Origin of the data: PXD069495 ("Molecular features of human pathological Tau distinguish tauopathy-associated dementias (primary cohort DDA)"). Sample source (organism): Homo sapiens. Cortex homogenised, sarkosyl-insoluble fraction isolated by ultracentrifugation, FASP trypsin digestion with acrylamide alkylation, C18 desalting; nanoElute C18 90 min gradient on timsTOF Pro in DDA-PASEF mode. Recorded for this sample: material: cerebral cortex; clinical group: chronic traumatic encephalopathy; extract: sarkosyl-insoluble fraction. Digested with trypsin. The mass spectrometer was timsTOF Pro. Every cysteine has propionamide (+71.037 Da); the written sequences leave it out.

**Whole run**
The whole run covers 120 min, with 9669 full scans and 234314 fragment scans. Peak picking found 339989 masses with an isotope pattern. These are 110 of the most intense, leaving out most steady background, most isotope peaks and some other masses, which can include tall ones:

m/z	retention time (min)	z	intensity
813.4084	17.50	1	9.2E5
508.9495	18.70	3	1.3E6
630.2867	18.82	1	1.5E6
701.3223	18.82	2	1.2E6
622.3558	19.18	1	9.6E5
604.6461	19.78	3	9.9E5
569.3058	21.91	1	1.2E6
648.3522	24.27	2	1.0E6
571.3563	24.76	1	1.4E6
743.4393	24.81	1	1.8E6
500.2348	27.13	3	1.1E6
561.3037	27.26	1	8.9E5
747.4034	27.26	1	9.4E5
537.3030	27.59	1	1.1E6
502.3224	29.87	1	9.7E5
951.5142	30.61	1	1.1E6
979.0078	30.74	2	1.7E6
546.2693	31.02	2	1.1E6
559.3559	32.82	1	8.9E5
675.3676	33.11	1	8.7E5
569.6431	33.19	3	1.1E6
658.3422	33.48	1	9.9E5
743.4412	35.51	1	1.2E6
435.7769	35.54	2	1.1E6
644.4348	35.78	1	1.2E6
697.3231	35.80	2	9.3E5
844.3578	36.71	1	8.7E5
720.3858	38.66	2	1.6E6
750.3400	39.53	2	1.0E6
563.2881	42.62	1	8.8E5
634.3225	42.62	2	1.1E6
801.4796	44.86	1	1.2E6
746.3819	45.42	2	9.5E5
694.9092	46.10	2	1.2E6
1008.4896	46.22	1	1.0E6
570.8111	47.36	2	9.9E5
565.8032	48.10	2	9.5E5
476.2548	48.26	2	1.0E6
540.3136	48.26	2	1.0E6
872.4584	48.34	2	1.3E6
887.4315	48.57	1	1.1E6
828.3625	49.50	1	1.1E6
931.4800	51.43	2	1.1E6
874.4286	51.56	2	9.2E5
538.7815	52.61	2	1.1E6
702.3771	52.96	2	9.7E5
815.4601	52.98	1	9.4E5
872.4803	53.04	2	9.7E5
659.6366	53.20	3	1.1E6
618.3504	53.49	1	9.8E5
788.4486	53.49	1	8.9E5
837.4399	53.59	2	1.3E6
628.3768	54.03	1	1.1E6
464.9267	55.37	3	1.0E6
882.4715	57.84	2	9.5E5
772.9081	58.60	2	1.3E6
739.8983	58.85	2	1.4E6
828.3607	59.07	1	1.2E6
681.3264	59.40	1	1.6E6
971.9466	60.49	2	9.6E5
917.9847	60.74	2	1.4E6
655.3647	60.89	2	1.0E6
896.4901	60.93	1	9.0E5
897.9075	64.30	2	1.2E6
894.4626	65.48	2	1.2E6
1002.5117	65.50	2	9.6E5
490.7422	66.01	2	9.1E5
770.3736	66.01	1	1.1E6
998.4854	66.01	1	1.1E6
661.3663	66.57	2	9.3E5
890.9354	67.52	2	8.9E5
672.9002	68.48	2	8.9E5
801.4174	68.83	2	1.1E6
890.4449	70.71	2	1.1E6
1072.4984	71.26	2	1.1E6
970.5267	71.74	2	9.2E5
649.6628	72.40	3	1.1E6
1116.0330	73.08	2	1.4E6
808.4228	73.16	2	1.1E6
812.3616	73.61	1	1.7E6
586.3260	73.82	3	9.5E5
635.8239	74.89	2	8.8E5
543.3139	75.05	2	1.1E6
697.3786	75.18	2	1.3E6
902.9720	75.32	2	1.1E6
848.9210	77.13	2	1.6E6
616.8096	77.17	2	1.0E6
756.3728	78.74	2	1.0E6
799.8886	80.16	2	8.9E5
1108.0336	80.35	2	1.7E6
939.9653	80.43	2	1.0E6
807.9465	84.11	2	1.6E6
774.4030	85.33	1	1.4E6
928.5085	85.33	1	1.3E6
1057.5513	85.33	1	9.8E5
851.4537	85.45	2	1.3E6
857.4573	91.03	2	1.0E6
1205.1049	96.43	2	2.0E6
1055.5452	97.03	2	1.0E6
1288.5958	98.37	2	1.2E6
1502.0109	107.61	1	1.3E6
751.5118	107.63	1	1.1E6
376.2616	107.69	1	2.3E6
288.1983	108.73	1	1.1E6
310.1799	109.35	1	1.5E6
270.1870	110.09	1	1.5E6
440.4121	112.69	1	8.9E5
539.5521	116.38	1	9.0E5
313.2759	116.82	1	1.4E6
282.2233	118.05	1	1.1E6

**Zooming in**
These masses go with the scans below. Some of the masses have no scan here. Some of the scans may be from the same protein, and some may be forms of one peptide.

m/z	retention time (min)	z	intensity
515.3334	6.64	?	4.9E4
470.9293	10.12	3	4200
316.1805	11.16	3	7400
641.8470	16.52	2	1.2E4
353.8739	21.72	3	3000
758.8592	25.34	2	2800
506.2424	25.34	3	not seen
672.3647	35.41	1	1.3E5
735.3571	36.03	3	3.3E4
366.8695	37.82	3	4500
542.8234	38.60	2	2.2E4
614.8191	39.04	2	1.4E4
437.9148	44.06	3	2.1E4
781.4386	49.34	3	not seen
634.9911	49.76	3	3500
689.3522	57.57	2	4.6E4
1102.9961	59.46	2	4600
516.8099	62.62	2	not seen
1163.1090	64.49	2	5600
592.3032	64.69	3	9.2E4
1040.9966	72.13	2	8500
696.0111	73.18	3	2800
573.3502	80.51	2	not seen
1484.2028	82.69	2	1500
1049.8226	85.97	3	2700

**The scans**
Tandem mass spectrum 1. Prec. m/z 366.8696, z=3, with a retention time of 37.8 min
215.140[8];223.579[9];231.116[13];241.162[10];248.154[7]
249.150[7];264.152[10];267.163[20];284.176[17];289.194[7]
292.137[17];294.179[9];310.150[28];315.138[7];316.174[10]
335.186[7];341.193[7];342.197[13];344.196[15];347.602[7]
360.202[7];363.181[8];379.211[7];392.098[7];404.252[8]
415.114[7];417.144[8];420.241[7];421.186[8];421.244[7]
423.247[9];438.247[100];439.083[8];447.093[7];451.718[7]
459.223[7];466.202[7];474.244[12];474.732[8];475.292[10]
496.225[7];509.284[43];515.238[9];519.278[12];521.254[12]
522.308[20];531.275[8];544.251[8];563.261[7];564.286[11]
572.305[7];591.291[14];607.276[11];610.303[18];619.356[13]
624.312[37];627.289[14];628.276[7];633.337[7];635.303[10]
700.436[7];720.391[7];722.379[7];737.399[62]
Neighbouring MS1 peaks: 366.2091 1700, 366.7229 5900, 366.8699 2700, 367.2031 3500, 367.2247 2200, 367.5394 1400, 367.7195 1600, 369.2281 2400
Call: FTILDAPGHK (prob. 99%)
From: Eukaryotic peptide chain release factor GTP-binding subunit ERF3A (GSPT1, P15170) (or a close relative)
Peak assignments:
231.116 b2-H2O
341.193 y3
344.196 b3-H2O
363.181 internal APGH
438.247 y4
475.292 b4
509.284 y5
572.305 b5-H2O
624.312 y6
737.399 y7

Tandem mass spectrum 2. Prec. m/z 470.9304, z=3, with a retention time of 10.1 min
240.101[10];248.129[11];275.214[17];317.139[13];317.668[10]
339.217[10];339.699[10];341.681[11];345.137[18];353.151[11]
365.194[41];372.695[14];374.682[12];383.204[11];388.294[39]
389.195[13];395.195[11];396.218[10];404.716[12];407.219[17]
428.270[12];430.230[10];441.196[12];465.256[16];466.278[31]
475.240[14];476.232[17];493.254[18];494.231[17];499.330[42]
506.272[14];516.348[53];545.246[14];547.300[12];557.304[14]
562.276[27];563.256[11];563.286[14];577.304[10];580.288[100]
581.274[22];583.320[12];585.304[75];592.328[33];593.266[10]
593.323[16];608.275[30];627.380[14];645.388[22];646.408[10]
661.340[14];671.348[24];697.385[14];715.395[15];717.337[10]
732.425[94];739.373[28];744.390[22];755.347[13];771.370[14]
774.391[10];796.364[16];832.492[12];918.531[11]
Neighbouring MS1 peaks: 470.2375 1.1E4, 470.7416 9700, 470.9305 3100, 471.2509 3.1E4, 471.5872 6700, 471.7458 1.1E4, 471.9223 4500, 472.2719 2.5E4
Call: NIHQSVSEQIKK (prob. 99%)
From: Calcium/calmodulin-dependent protein kinase type 1 (CAMK1, Q14012)
Peak assignments:
365.194 b3
388.294 y3
465.256 prec-NH3+++
475.240 b4-H2O
476.232 b4-NH3
493.254 b4
499.330 y4-NH3
516.348 y4
562.276 b5-H2O
563.256 b5-NH3
580.288 b5
583.320 y10-H2O++
592.328 y10++
627.380 y5-H2O
645.388 y5
661.340 b6-H2O
715.395 y6-NH3
732.425 y6
918.531 y8

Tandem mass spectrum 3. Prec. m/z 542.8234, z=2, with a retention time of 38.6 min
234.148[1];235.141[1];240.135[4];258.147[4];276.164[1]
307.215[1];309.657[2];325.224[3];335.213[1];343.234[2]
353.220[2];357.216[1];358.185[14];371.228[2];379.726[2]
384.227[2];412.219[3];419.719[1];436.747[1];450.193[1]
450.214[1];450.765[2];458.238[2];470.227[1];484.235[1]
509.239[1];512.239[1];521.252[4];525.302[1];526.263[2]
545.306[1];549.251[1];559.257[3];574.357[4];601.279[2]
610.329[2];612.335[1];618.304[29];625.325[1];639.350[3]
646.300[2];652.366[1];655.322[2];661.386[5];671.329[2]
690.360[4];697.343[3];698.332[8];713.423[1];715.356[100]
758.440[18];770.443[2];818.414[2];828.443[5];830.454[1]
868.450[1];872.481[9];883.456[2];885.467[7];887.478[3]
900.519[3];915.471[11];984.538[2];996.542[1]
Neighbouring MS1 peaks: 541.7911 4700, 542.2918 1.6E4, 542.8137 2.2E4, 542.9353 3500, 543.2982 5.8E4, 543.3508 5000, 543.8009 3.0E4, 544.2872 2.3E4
Call: VINPSGGLISK (prob. 85%); else something unlisted (prob. 15%)
From: Sterol carrier protein 2 (SCP2, P22307)
Peak assignments:
234.148 y2
379.726 y8++
436.747 y9++
574.357 y6
625.325 b7
661.386 y7
758.440 y8
872.481 y9

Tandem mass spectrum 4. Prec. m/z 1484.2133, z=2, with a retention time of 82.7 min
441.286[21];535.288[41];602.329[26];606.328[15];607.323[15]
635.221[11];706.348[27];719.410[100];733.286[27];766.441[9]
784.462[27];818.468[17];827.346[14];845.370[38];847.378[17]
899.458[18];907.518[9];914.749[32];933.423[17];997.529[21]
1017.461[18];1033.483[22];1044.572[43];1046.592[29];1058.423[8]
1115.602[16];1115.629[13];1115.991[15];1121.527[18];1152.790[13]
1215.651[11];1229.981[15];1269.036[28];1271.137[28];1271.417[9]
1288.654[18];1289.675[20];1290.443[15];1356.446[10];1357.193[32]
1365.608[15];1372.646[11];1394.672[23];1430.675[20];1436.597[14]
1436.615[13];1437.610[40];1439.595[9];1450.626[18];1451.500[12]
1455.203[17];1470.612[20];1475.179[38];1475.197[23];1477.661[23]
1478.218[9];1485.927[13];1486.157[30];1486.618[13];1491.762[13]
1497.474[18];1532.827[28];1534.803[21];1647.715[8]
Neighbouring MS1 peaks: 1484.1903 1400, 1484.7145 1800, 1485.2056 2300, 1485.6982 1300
Call: M[Oxidation]EDPGSVLSTACGTPGYVAPEVLAQKPY (prob. 80%); else MEDP[Oxidation]GSVLSTACGTPGYVAPEVLAQKPY (prob. 10%)
From: Calcium/calmodulin-dependent protein kinase type 1 (CAMK1, Q14012)
Peak assignments (best match):
535.288 y4
606.328 y5
719.410 y6
818.468 y7
827.346 b8-H2O
845.370 b8
1044.572 y9
1115.602 y10
1288.654 y25++
1436.597 b14
1475.197 prec-H2O++

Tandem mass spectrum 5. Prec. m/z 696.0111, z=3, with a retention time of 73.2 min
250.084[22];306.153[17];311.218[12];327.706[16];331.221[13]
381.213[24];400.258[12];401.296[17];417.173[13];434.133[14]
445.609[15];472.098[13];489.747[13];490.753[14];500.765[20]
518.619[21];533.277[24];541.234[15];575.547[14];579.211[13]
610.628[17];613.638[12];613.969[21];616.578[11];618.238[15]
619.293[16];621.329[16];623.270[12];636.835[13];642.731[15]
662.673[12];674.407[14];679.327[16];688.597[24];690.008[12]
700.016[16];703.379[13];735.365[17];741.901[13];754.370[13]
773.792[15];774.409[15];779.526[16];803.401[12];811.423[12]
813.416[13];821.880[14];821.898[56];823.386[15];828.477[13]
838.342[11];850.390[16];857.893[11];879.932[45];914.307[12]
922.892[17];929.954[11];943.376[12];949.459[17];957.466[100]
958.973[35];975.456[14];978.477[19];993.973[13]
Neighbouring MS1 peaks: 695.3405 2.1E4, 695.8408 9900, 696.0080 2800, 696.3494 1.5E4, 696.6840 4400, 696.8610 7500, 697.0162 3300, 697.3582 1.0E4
Call: TAGTICLETFKDFPQMGR (prob. 90%)
From: Eukaryotic peptide chain release factor GTP-binding subunit ERF3A (GSPT1, P15170) (or a close relative)
Peak assignments:
489.747 y8++
690.008 prec-H2O+++
735.365 y6
821.898 y13++
850.390 y7
957.466 y16++
978.477 y8

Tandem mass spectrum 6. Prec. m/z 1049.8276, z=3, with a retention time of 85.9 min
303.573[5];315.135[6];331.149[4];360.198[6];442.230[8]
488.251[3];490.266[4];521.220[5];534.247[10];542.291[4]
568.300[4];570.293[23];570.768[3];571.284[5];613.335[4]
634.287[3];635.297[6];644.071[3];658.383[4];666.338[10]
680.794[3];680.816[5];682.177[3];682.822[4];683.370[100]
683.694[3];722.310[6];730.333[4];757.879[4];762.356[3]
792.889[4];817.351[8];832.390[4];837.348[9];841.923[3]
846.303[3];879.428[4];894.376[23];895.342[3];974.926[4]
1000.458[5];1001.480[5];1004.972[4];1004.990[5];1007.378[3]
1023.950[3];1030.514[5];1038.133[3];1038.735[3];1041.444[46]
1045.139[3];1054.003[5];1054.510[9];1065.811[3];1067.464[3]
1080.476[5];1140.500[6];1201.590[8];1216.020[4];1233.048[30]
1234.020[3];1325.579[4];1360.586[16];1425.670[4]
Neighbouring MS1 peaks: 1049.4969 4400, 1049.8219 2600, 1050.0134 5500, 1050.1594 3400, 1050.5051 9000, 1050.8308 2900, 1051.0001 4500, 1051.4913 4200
Call: ALADAQIPYSAVDQACVGYVFGDSTCGQR (prob. 99%)
From: Sterol carrier protein 2 (SCP2, P22307)
Peak assignments:
360.198 y3
442.230 b5
521.220 y9++
534.247 y4
542.291 a6
570.293 b6
570.768 y10++
635.297 y5
666.338 b7-NH3
680.794 y12++
683.370 b7
730.333 y13++
817.351 y14++
837.348 y7
894.376 y8
1023.950 y18++
1030.514 b10
1041.444 y9
1140.500 y10
1233.048 y22++
1360.586 y12

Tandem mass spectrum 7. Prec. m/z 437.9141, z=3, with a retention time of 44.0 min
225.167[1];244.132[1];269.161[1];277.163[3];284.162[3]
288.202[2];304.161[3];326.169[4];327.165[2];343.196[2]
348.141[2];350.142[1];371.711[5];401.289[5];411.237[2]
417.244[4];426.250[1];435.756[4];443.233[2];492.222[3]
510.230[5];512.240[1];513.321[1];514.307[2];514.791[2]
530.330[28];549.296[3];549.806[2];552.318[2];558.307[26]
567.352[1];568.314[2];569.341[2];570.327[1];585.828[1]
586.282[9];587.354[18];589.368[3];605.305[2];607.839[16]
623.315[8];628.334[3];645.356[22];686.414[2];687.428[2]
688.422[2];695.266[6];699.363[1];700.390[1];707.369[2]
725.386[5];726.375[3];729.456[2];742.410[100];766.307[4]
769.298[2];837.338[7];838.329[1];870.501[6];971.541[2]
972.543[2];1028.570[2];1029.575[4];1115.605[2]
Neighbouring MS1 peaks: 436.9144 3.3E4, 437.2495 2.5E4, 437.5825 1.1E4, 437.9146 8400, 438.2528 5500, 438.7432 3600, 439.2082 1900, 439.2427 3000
Call: PVSGTKPDLIER (prob. 99%)
From: Myocardin-related transcription factor B (MRTFB, Q9ULH7)
Peak assignments:
284.162 b3
304.161 y2
326.169 internal PDL
371.711 y6++
417.244 y3
435.756 y7++
514.791 y9++
530.330 y4
549.296 y10-H2O++
552.318 b6-H2O
558.307 y10++
570.327 b6
607.839 y11++
628.334 y5-NH3
645.356 y5
725.386 y6-NH3
742.410 y6
870.501 y7
971.541 y8
972.543 y8 13C
1028.570 y9
1115.605 y10

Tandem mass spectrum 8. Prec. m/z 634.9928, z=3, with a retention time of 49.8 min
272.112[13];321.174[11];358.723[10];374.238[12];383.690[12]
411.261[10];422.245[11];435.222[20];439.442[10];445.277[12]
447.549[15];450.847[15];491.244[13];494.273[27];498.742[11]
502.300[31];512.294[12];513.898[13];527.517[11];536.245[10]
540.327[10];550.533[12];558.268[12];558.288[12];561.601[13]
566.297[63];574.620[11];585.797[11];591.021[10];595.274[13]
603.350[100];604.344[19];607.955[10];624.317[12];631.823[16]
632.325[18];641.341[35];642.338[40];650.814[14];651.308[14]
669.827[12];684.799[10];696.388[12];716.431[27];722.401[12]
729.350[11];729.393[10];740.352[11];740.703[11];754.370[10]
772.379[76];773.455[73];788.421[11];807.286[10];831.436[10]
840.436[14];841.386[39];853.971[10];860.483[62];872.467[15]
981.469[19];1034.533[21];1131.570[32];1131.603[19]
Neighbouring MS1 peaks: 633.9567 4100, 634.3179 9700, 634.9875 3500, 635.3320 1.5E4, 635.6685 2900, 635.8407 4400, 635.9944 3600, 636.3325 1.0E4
Call: KDIHFMPCSGLTGANLK (prob. 65%); else KDIHFMPCSGLTGANIK (prob. 30%)
From: Eukaryotic peptide chain release factor GTP-binding subunit ERF3A (GSPT1, P15170) (or a close relative)
Peak assignments (best match):
321.174 b5++
358.723 y7++
374.238 y3
435.222 b7++
445.277 y4
494.273 b4
502.300 y5
566.297 y11++
603.350 y6
624.317 b5-NH3
631.823 y12++
632.325 y12++ 13C
641.341 b5
650.814 b11++
716.431 y7
754.370 b6-H2O
772.379 b6
773.455 y8
860.483 y9
1034.533 y10

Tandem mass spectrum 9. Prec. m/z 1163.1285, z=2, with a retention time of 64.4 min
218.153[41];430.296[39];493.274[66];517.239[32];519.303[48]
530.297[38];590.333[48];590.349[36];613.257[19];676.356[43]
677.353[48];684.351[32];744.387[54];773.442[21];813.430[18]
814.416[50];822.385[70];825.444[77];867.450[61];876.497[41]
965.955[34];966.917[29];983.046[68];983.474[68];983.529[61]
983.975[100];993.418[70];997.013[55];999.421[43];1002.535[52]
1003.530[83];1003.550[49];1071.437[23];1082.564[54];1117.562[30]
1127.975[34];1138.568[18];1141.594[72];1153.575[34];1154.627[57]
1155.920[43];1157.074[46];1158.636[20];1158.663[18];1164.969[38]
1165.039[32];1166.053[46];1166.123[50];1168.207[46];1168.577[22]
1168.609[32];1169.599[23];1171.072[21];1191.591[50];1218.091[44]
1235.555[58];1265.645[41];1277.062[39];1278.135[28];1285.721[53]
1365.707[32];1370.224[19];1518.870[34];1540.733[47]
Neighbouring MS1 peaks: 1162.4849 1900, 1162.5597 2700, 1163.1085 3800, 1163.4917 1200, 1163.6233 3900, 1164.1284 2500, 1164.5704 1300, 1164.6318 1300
Call: [Gln->pyro-Glu]-QPIPVASHAVGQPVSTGGQTLVAK (prob. 90%)
From: Myocardin-related transcription factor B (MRTFB, Q9ULH7)
Peak assignments:
218.153 y2
430.296 y4
676.356 b7
773.442 y8
813.430 b8
825.444 y17++
867.450 b9-NH3
983.529 b10
1002.535 y21++
1154.627 prec-NH3++
1168.609 b12
1265.645 b13
1285.721 y13

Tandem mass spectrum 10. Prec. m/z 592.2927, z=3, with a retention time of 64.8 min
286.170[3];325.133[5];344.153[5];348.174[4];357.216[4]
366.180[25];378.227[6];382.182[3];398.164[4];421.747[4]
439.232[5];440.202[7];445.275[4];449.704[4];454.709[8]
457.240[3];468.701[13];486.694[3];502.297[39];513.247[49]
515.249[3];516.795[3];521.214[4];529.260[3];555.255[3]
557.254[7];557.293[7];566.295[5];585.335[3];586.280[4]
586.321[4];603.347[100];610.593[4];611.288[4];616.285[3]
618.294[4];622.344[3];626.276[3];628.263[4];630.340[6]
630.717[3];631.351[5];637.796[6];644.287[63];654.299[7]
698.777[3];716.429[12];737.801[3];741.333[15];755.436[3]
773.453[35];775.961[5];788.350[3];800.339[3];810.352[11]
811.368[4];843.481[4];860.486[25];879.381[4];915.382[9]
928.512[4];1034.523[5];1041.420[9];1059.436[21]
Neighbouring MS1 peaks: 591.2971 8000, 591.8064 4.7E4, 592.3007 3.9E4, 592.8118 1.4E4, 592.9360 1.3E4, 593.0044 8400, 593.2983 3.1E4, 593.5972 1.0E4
Call: DIHFMPCSGLTGANLK (prob. 65%); else DIHFMPCSGLTGANIK (prob. 30%)
From: Eukaryotic peptide chain release factor GTP-binding subunit ERF3A (GSPT1, P15170) (or a close relative)
Peak assignments (best match):
344.153 internal TGAN
357.216 y3-NH3
366.180 b3
378.227 y8-H2O++
421.747 y9-H2O++
445.275 y4
502.297 y5
513.247 b4
521.214 b9-H2O++
529.260 internal IHFM
557.293 y11-H2O++
566.295 y11++
585.335 y6-H2O
586.280 prec-H2O+++
586.321 y6-NH3
603.347 y6
626.276 b5-H2O
644.287 b5
716.429 y7
741.333 b6
755.436 y8-H2O
773.453 y8
860.486 y9
915.382 b7
1034.523 y10
1041.420 b9-H2O
1059.436 b9

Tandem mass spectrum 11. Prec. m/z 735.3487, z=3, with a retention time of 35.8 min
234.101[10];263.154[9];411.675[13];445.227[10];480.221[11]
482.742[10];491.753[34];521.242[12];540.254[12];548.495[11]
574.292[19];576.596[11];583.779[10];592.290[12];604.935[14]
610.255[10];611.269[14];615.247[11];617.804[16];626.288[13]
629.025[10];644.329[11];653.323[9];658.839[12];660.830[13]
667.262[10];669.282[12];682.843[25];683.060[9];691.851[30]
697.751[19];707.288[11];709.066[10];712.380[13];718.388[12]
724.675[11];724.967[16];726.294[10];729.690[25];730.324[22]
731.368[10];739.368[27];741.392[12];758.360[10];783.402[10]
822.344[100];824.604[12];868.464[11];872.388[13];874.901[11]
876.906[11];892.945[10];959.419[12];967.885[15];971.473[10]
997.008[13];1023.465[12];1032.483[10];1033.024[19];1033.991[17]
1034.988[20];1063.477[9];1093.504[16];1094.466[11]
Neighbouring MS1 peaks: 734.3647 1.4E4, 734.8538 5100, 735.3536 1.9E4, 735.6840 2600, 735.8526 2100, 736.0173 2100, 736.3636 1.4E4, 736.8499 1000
Call: HGSLGSSIKDEASLPDCSSSR (prob. 90%)
From: Myocardin-related transcription factor B (MRTFB, Q9ULH7)
Peak assignments:
411.675 y7++
482.742 b10-H2O++
491.753 b10++
521.242 b6-H2O
610.255 y5
626.288 b7
669.282 y12++
682.843 b14-H2O++
691.851 b14++
707.288 y6-H2O
731.368 b15-H2O++
739.368 b8
822.344 y7
876.906 y16++
1033.991 y20++
1093.504 y10

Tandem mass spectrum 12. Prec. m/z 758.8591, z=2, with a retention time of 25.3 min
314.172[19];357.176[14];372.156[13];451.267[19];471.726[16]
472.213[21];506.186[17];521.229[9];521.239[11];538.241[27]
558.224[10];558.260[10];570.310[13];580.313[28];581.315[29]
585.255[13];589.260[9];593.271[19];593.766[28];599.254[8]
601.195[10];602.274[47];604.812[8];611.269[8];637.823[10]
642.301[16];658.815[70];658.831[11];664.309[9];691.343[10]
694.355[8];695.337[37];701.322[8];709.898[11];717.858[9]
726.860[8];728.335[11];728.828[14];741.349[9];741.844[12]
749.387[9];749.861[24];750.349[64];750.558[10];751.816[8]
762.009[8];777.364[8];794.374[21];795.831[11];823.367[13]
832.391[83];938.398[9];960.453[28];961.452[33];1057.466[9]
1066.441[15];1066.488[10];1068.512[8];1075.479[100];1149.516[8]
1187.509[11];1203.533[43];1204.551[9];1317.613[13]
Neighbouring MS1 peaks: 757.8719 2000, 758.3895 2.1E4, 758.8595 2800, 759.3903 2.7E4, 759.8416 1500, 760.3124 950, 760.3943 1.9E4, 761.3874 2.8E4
Call: AEIQDQHDEYIR (prob. 99%)
From: Kinesin-like protein KIF3C (KIF3C, O14782)
Peak assignments:
314.172 b3
357.176 internal IQD
451.267 y3
471.726 y7-H2O++
472.213 y7-NH3++
538.241 y8++
580.313 y4
593.271 y9-H2O++
593.766 y9-NH3++
602.274 y9++
658.815 y10++
695.337 y5
749.861 prec-H2O++
750.349 prec-NH3++
832.391 y6
960.453 y7
961.452 y7 13C
1057.466 y8-H2O
1066.441 b9
1075.479 y8
1203.533 y9

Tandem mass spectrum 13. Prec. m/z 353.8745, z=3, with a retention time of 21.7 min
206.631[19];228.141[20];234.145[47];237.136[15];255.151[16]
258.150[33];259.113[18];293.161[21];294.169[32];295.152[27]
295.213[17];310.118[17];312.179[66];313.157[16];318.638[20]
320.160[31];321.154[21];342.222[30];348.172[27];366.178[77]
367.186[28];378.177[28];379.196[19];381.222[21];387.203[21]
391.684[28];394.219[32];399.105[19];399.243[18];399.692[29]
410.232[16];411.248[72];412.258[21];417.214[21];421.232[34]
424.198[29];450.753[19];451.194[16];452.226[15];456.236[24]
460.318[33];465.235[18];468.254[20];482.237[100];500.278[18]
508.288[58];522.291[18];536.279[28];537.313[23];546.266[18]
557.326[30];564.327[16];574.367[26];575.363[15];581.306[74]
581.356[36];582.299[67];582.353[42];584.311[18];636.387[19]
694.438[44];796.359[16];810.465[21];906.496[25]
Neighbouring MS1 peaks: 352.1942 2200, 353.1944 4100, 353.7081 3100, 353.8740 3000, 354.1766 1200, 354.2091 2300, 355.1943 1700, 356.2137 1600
Call: LHDLGIVHR (prob. 98%)
From: Calcium/calmodulin-dependent protein kinase type 1 (CAMK1, Q14012)
Peak assignments:
294.169 y2-H2O
295.152 y2-NH3
312.179 y2
348.172 b3-H2O
366.178 b3
394.219 y3-NH3
411.248 y3
508.288 a5
536.279 b5
564.327 y5-NH3
581.356 y5
694.438 y6

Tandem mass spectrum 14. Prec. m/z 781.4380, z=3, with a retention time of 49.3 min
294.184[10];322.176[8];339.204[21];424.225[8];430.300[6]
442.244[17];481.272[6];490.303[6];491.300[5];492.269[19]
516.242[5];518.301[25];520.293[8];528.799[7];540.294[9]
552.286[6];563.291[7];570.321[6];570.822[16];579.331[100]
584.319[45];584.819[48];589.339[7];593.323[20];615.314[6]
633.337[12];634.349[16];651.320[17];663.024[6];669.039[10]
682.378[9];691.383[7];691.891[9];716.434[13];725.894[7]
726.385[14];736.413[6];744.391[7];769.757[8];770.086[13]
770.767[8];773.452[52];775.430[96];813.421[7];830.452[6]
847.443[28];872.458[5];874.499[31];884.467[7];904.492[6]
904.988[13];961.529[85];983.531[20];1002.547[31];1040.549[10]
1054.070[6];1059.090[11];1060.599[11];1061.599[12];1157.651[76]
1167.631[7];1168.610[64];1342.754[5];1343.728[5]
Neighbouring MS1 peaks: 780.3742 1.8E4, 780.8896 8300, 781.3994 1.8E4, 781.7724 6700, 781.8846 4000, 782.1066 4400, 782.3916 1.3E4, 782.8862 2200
Compared with scan 9, the neutral mass is about 17.05 Da heavier. The peaks in common include that scan's y4, y8 and y21++.
Call: QPIPVASHAVGQPVSTGGQTLVAK (prob. 99%)
From: Myocardin-related transcription factor B (MRTFB, Q9ULH7)
Peak assignments:
322.176 b3-NH3
339.204 b3
430.300 y4
442.244 b9-H2O++
481.272 y10++
492.269 b10-NH3++
518.301 b5-NH3
520.293 b11-H2O++
563.291 internal PVASHA
570.321 y12-H2O++
570.822 y12-NH3++
579.331 y12++
584.319 b12-H2O++
584.819 b12-H2O++ 13C
589.339 b6-NH3
593.323 b12++
633.337 b13-NH3++
634.349 y13-H2O++
682.378 b14-H2O++
691.383 b14++
691.891 b14++ 13C
716.434 y7
725.894 b15-H2O++
726.385 b15-NH3++
773.452 y8
775.430 prec-H2O+++
813.421 b8-NH3
830.452 b8
874.499 y9
884.467 b9-NH3
904.492 y19++
904.988 y19++ 13C
961.529 y10
983.531 b10-NH3
1002.547 y21++
1040.549 b11-NH3
1054.070 b22-H2O++
1059.090 y22++
1060.599 y11
1061.599 y11 13C
1157.651 y12
1167.631 b12-H2O
1168.610 b12-NH3

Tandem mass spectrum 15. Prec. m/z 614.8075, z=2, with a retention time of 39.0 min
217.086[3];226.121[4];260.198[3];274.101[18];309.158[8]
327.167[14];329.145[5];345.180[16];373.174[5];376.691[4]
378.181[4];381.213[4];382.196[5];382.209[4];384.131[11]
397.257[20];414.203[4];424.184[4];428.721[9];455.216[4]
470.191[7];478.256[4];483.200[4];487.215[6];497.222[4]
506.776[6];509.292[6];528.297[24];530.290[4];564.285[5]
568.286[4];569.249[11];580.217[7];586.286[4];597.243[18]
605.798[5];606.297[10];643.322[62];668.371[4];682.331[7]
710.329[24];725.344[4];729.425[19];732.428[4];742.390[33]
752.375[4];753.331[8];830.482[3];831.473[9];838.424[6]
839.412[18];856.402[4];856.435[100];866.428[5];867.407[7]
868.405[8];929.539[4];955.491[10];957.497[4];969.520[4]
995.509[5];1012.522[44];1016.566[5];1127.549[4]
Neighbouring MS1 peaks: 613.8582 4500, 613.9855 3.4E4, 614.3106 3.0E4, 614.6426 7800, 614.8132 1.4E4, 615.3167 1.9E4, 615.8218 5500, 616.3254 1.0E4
Call: unknown

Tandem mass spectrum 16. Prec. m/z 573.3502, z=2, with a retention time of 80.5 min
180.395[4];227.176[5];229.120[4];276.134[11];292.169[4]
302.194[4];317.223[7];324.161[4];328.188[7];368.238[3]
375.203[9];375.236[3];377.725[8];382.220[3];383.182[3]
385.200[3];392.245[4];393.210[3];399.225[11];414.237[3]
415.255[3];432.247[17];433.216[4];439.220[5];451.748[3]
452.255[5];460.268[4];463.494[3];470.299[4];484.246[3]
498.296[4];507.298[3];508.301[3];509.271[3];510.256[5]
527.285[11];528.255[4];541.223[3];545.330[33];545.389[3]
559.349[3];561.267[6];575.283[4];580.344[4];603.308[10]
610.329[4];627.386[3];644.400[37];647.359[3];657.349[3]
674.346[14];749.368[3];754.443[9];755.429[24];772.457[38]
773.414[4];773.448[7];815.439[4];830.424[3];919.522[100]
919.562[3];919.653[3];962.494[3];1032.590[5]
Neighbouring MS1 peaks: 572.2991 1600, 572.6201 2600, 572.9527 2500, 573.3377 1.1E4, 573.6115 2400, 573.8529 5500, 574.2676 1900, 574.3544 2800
Call: LIFQVLDAVK (prob. 99%)
From: Calcium/calmodulin-dependent protein kinase type 1 (CAMK1, Q14012)
Peak assignments:
227.176 b2
229.120 internal LD
276.134 internal FQ
317.223 y3
328.188 internal VLD
375.203 internal FQV
377.725 y7-H2O++
399.225 internal VLDA
414.237 y4-H2O
432.247 y4
451.748 y8-NH3++
460.268 y8++
508.301 y9-NH3++
545.330 y5
644.400 y6
754.443 y7-H2O
755.429 y7-NH3
772.457 y7
919.522 y8

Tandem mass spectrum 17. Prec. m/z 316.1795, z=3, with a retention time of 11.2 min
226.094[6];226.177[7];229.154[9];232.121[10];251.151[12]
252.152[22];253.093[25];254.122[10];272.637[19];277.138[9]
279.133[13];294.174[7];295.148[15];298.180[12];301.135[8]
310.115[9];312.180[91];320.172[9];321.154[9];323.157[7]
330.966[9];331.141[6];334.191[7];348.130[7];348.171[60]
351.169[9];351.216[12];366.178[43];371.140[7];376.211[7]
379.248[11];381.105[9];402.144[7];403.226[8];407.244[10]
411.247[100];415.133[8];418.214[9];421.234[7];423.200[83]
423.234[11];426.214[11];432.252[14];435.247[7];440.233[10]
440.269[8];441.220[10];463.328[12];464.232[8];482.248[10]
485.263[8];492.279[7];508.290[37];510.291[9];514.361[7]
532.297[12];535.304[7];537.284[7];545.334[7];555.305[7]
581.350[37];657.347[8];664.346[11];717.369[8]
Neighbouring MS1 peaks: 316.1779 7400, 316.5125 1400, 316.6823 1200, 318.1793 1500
Against scan 13, the neutral mass is about 113.09 Da lighter. Recurring here: scan 13's y2, y3 and y5. Moved by the same mass: that scan's b3 to 253.093 (b2 here), b5 to 423.200 (b4 here).
Call: HDLGIVHR (prob. 95%)
From: Calcium/calmodulin-dependent protein kinase type 1 (CAMK1, Q14012)
Peak assignments:
253.093 b2
295.148 y2-NH3
312.180 y2
348.171 b3-H2O
366.178 b3
407.244 internal GIVH
411.247 y3
423.200 b4
581.350 y5

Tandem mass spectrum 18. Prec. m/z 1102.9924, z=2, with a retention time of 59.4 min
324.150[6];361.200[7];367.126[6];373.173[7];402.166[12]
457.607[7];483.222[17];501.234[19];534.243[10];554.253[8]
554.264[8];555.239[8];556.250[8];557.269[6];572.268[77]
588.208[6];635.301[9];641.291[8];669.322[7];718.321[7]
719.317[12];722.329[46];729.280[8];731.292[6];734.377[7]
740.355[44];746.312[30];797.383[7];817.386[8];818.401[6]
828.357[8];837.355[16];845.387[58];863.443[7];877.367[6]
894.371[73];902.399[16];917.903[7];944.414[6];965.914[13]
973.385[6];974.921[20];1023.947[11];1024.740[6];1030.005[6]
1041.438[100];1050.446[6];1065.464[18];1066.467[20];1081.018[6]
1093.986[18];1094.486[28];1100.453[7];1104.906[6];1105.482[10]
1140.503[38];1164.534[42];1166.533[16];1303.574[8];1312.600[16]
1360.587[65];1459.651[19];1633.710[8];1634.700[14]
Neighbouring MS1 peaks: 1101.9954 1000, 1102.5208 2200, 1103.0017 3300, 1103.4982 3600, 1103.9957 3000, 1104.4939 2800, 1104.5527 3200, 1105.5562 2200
Against scan 6, this peptide measures about 942.49 Da lighter. Shared peaks include that scan's y4, y5, y7, y8, y9, y10, y12 and y18++.
Call: SAVDQACVGYVFGDSTCGQR (prob. 99%)
From: Sterol carrier protein 2 (SCP2, P22307)
Peak assignments:
373.173 b4
483.222 b5-H2O
501.234 b5
534.243 y4
554.253 b6-H2O
555.239 b6-NH3
572.268 b6
635.301 y5
718.321 a7
722.329 y6
729.280 b7-NH3
746.312 b7
817.386 a8
828.357 b8-NH3
837.355 y7
845.387 b8
894.371 y8
902.399 b9
965.914 y17-NH3++
1023.947 y18++
1041.438 y9
1065.464 b10
1066.467 b10 13C
1093.986 prec-H2O++
1094.486 prec-NH3++
1140.503 y10
1164.534 b11
1303.574 y11
1360.587 y12
1459.651 y13
1633.710 y14
1634.700 y14 13C

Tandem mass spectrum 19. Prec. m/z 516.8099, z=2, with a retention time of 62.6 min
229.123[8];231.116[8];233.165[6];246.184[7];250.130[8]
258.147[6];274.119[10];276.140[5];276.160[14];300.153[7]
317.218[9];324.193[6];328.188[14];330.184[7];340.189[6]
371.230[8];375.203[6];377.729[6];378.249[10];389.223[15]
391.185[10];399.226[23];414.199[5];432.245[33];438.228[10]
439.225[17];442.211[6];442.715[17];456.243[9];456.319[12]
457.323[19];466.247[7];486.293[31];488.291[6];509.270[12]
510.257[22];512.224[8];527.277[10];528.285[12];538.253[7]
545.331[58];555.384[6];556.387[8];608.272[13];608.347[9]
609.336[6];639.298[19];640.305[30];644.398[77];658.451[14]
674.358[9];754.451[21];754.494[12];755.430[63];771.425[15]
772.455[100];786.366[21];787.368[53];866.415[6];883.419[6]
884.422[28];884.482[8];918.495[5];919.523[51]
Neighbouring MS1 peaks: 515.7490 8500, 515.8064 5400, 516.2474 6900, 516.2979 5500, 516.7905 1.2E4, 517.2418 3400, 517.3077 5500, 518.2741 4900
Relative to scan 16, the neutral mass is about 113.08 Da lighter. The peaks in common include scan 16's y3, y4, y5, y6, y7 and y8.
Call: IFQVLDAVK (prob. 99%)
From: Calcium/calmodulin-dependent protein kinase type 1 (CAMK1, Q14012)
Peak assignments:
233.165 a2
246.184 y2
300.153 internal LDA
317.218 y3
328.188 internal VLD
375.203 internal FQV
377.729 y7-H2O++
389.223 b3
399.226 internal VLDA
432.245 y4
456.243 internal QVLD
488.291 b4
545.331 y5
644.398 y6
754.451 y7-H2O
755.430 y7-NH3
772.455 y7
919.523 y8

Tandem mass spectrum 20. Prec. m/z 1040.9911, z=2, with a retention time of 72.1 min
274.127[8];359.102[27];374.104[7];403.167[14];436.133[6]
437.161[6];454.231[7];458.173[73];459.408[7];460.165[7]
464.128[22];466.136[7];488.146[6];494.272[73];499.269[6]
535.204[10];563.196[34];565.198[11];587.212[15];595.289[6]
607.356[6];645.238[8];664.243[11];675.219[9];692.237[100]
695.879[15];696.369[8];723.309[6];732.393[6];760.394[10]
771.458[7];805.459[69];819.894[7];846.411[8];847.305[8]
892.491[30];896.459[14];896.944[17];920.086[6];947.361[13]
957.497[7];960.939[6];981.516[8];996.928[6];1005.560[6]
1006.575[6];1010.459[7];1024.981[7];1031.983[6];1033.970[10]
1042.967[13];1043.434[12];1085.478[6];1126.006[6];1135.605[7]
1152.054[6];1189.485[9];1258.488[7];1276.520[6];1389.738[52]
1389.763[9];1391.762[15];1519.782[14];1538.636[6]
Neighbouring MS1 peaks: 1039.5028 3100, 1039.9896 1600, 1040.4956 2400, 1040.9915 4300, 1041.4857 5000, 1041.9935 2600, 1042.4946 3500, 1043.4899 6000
Call: DCCVEPGTELSPTLPHQL (prob. 99%)
From: Calcium/calmodulin-dependent protein kinase type 1 (CAMK1, Q14012)
Peak assignments:
403.167 internal CVE
436.133 a3
464.128 b3
494.272 y4
535.204 a4
563.196 b4
607.356 y5
664.243 a5
692.237 b5
805.459 y7
892.491 y8
896.459 y16++
947.361 b8
1031.983 prec-H2O++
1189.485 b10
1276.520 b11
1389.738 y13

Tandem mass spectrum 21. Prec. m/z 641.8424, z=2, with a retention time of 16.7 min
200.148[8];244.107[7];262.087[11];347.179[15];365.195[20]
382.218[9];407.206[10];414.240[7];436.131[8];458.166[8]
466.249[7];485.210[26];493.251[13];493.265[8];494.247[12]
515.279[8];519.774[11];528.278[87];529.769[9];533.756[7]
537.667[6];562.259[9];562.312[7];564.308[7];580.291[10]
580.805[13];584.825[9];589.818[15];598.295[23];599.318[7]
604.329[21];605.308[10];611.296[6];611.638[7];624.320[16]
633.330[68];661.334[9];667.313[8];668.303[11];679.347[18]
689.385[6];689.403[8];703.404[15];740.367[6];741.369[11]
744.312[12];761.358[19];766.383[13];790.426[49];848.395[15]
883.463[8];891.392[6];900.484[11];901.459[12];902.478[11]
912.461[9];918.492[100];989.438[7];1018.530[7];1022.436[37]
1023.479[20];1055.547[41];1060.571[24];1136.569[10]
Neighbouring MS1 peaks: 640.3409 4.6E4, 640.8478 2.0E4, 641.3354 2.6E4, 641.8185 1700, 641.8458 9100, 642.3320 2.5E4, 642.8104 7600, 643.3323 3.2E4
Against scan 2, the neutral mass is about 128.10 Da lighter. Shared peaks include scan 2's b3, b4 and b5. Moved by the same mass, divided by the ion's charge: scan 2's y6 to 604.329 (y5 here), y8 to 790.426 (y7 here), y10++ to 528.278 (y9++ here).
Call: NIHQSVSEQIK (prob. 99%)
From: Calcium/calmodulin-dependent protein kinase type 1 (CAMK1, Q14012)
Peak assignments:
347.179 b3-H2O
365.195 b3
493.251 b4
519.774 y9-NH3++
528.278 y9++
580.291 b5
584.825 y10++
604.329 y5
633.330 prec-NH3++
661.334 b6-H2O
679.347 b6
703.404 y6
766.383 b7
790.426 y7
900.484 y8-H2O
901.459 y8-NH3
918.492 y8
1023.479 b9
1055.547 y9
1136.569 b10
Looks chimeric with: SCCSYISHQN [z=2] - b2 262.087, b3 436.131, y4 485.210, y5 598.295, y6 761.358, y7 848.395, y8 1022.436

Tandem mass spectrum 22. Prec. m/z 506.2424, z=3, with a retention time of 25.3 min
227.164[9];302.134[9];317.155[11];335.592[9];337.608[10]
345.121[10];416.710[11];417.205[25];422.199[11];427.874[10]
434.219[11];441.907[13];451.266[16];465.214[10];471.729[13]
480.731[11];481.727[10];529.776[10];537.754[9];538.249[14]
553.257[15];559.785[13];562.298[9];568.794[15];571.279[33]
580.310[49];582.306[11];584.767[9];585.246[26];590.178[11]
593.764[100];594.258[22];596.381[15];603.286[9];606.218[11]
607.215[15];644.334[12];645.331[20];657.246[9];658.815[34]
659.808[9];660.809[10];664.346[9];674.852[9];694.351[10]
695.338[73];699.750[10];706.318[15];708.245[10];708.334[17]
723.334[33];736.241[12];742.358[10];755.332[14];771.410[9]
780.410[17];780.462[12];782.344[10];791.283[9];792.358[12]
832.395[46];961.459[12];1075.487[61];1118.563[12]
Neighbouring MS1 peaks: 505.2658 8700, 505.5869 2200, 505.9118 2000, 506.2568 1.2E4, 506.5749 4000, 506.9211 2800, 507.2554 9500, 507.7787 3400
The same neutral mass as scan 12, at another charge and at about the same time. Shared peaks include scan 12's y3, y4, y5, y6, y8, y8++ and y10++.
Call: AEIQDQHDEYIR (prob. 99%)
From: Kinesin-like protein KIF3C (KIF3C, O14782)
Peak assignments:
451.266 y3
471.729 y7-H2O++
480.731 y7++
538.249 y8++
562.298 y4-H2O
580.310 y4
593.764 y9-NH3++
658.815 y10++
695.338 y5
723.334 y11++
832.395 y6
1075.487 y8

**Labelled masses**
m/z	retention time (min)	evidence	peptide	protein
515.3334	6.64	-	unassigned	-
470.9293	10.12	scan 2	NIHQSVSEQIKK	CAMK1
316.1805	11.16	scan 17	HDLGIVHR	CAMK1
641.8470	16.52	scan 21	NIHQSVSEQIK	CAMK1
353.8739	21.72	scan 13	LHDLGIVHR	CAMK1
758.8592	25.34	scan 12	AEIQDQHDEYIR	KIF3C
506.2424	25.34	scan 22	AEIQDQHDEYIR	KIF3C
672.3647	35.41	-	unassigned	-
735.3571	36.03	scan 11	HGSLGSSIKDEASLPDCSSSR	MRTFB
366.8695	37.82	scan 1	FTILDAPGHK	GSPT1 (or a close relative)
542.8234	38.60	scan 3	VINPSGGLISK	SCP2
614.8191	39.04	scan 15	unassigned	-
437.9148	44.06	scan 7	PVSGTKPDLIER	MRTFB
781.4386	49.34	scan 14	QPIPVASHAVGQPVSTGGQTLVAK	MRTFB
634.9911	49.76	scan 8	KDIHFMPCSGLTGANLK (I or L uncertain)	GSPT1 (or a close relative)
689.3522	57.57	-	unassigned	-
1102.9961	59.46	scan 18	SAVDQACVGYVFGDSTCGQR	SCP2
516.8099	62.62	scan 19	IFQVLDAVK	CAMK1
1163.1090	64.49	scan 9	[Gln->pyro-Glu]-QPIPVASHAVGQPVSTGGQTLVAK	MRTFB
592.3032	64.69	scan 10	DIHFMPCSGLTGANLK (I or L uncertain)	GSPT1 (or a close relative)
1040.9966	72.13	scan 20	DCCVEPGTELSPTLPHQL	CAMK1
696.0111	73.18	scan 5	TAGTICLETFKDFPQMGR	GSPT1 (or a close relative)
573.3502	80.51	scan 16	LIFQVLDAVK	CAMK1
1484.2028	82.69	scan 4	M[Oxidation]EDPGSVLSTACGTPGYVAPEVLAQKPY (site uncertain)	CAMK1
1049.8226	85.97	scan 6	ALADAQIPYSAVDQACVGYVFGDSTCGQR	SCP2

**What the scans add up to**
- Scans 1, 5, 8 and 10: 4 peptides of Eukaryotic peptide chain release factor GTP-binding subunit ERF3A (GSPT1, P15170). These scans cover residues 154-163, 254-270 and 459-476 of its 499 residues. Each could also come from a close relative.
- Scans 2, 4, 13, 16, 17, 19, 20 and 21: 8 peptides of Calcium/calmodulin-dependent protein kinase type 1 (CAMK1, Q14012). These scans cover residues 121-130, 132-140, 168-195, 285-296 and 353-370 of its 370 residues.
- Scans 3, 6 and 18: 3 peptides of Sterol carrier protein 2 (SCP2, P22307). These scans cover residues 46-74 and 343-353 of its 547 residues.
- Scans 7, 9, 11 and 14: 3 peptides of Myocardin-related transcription factor B (MRTFB, Q9ULH7). These scans cover residues 407-418 and 620-664 of its 1088 residues.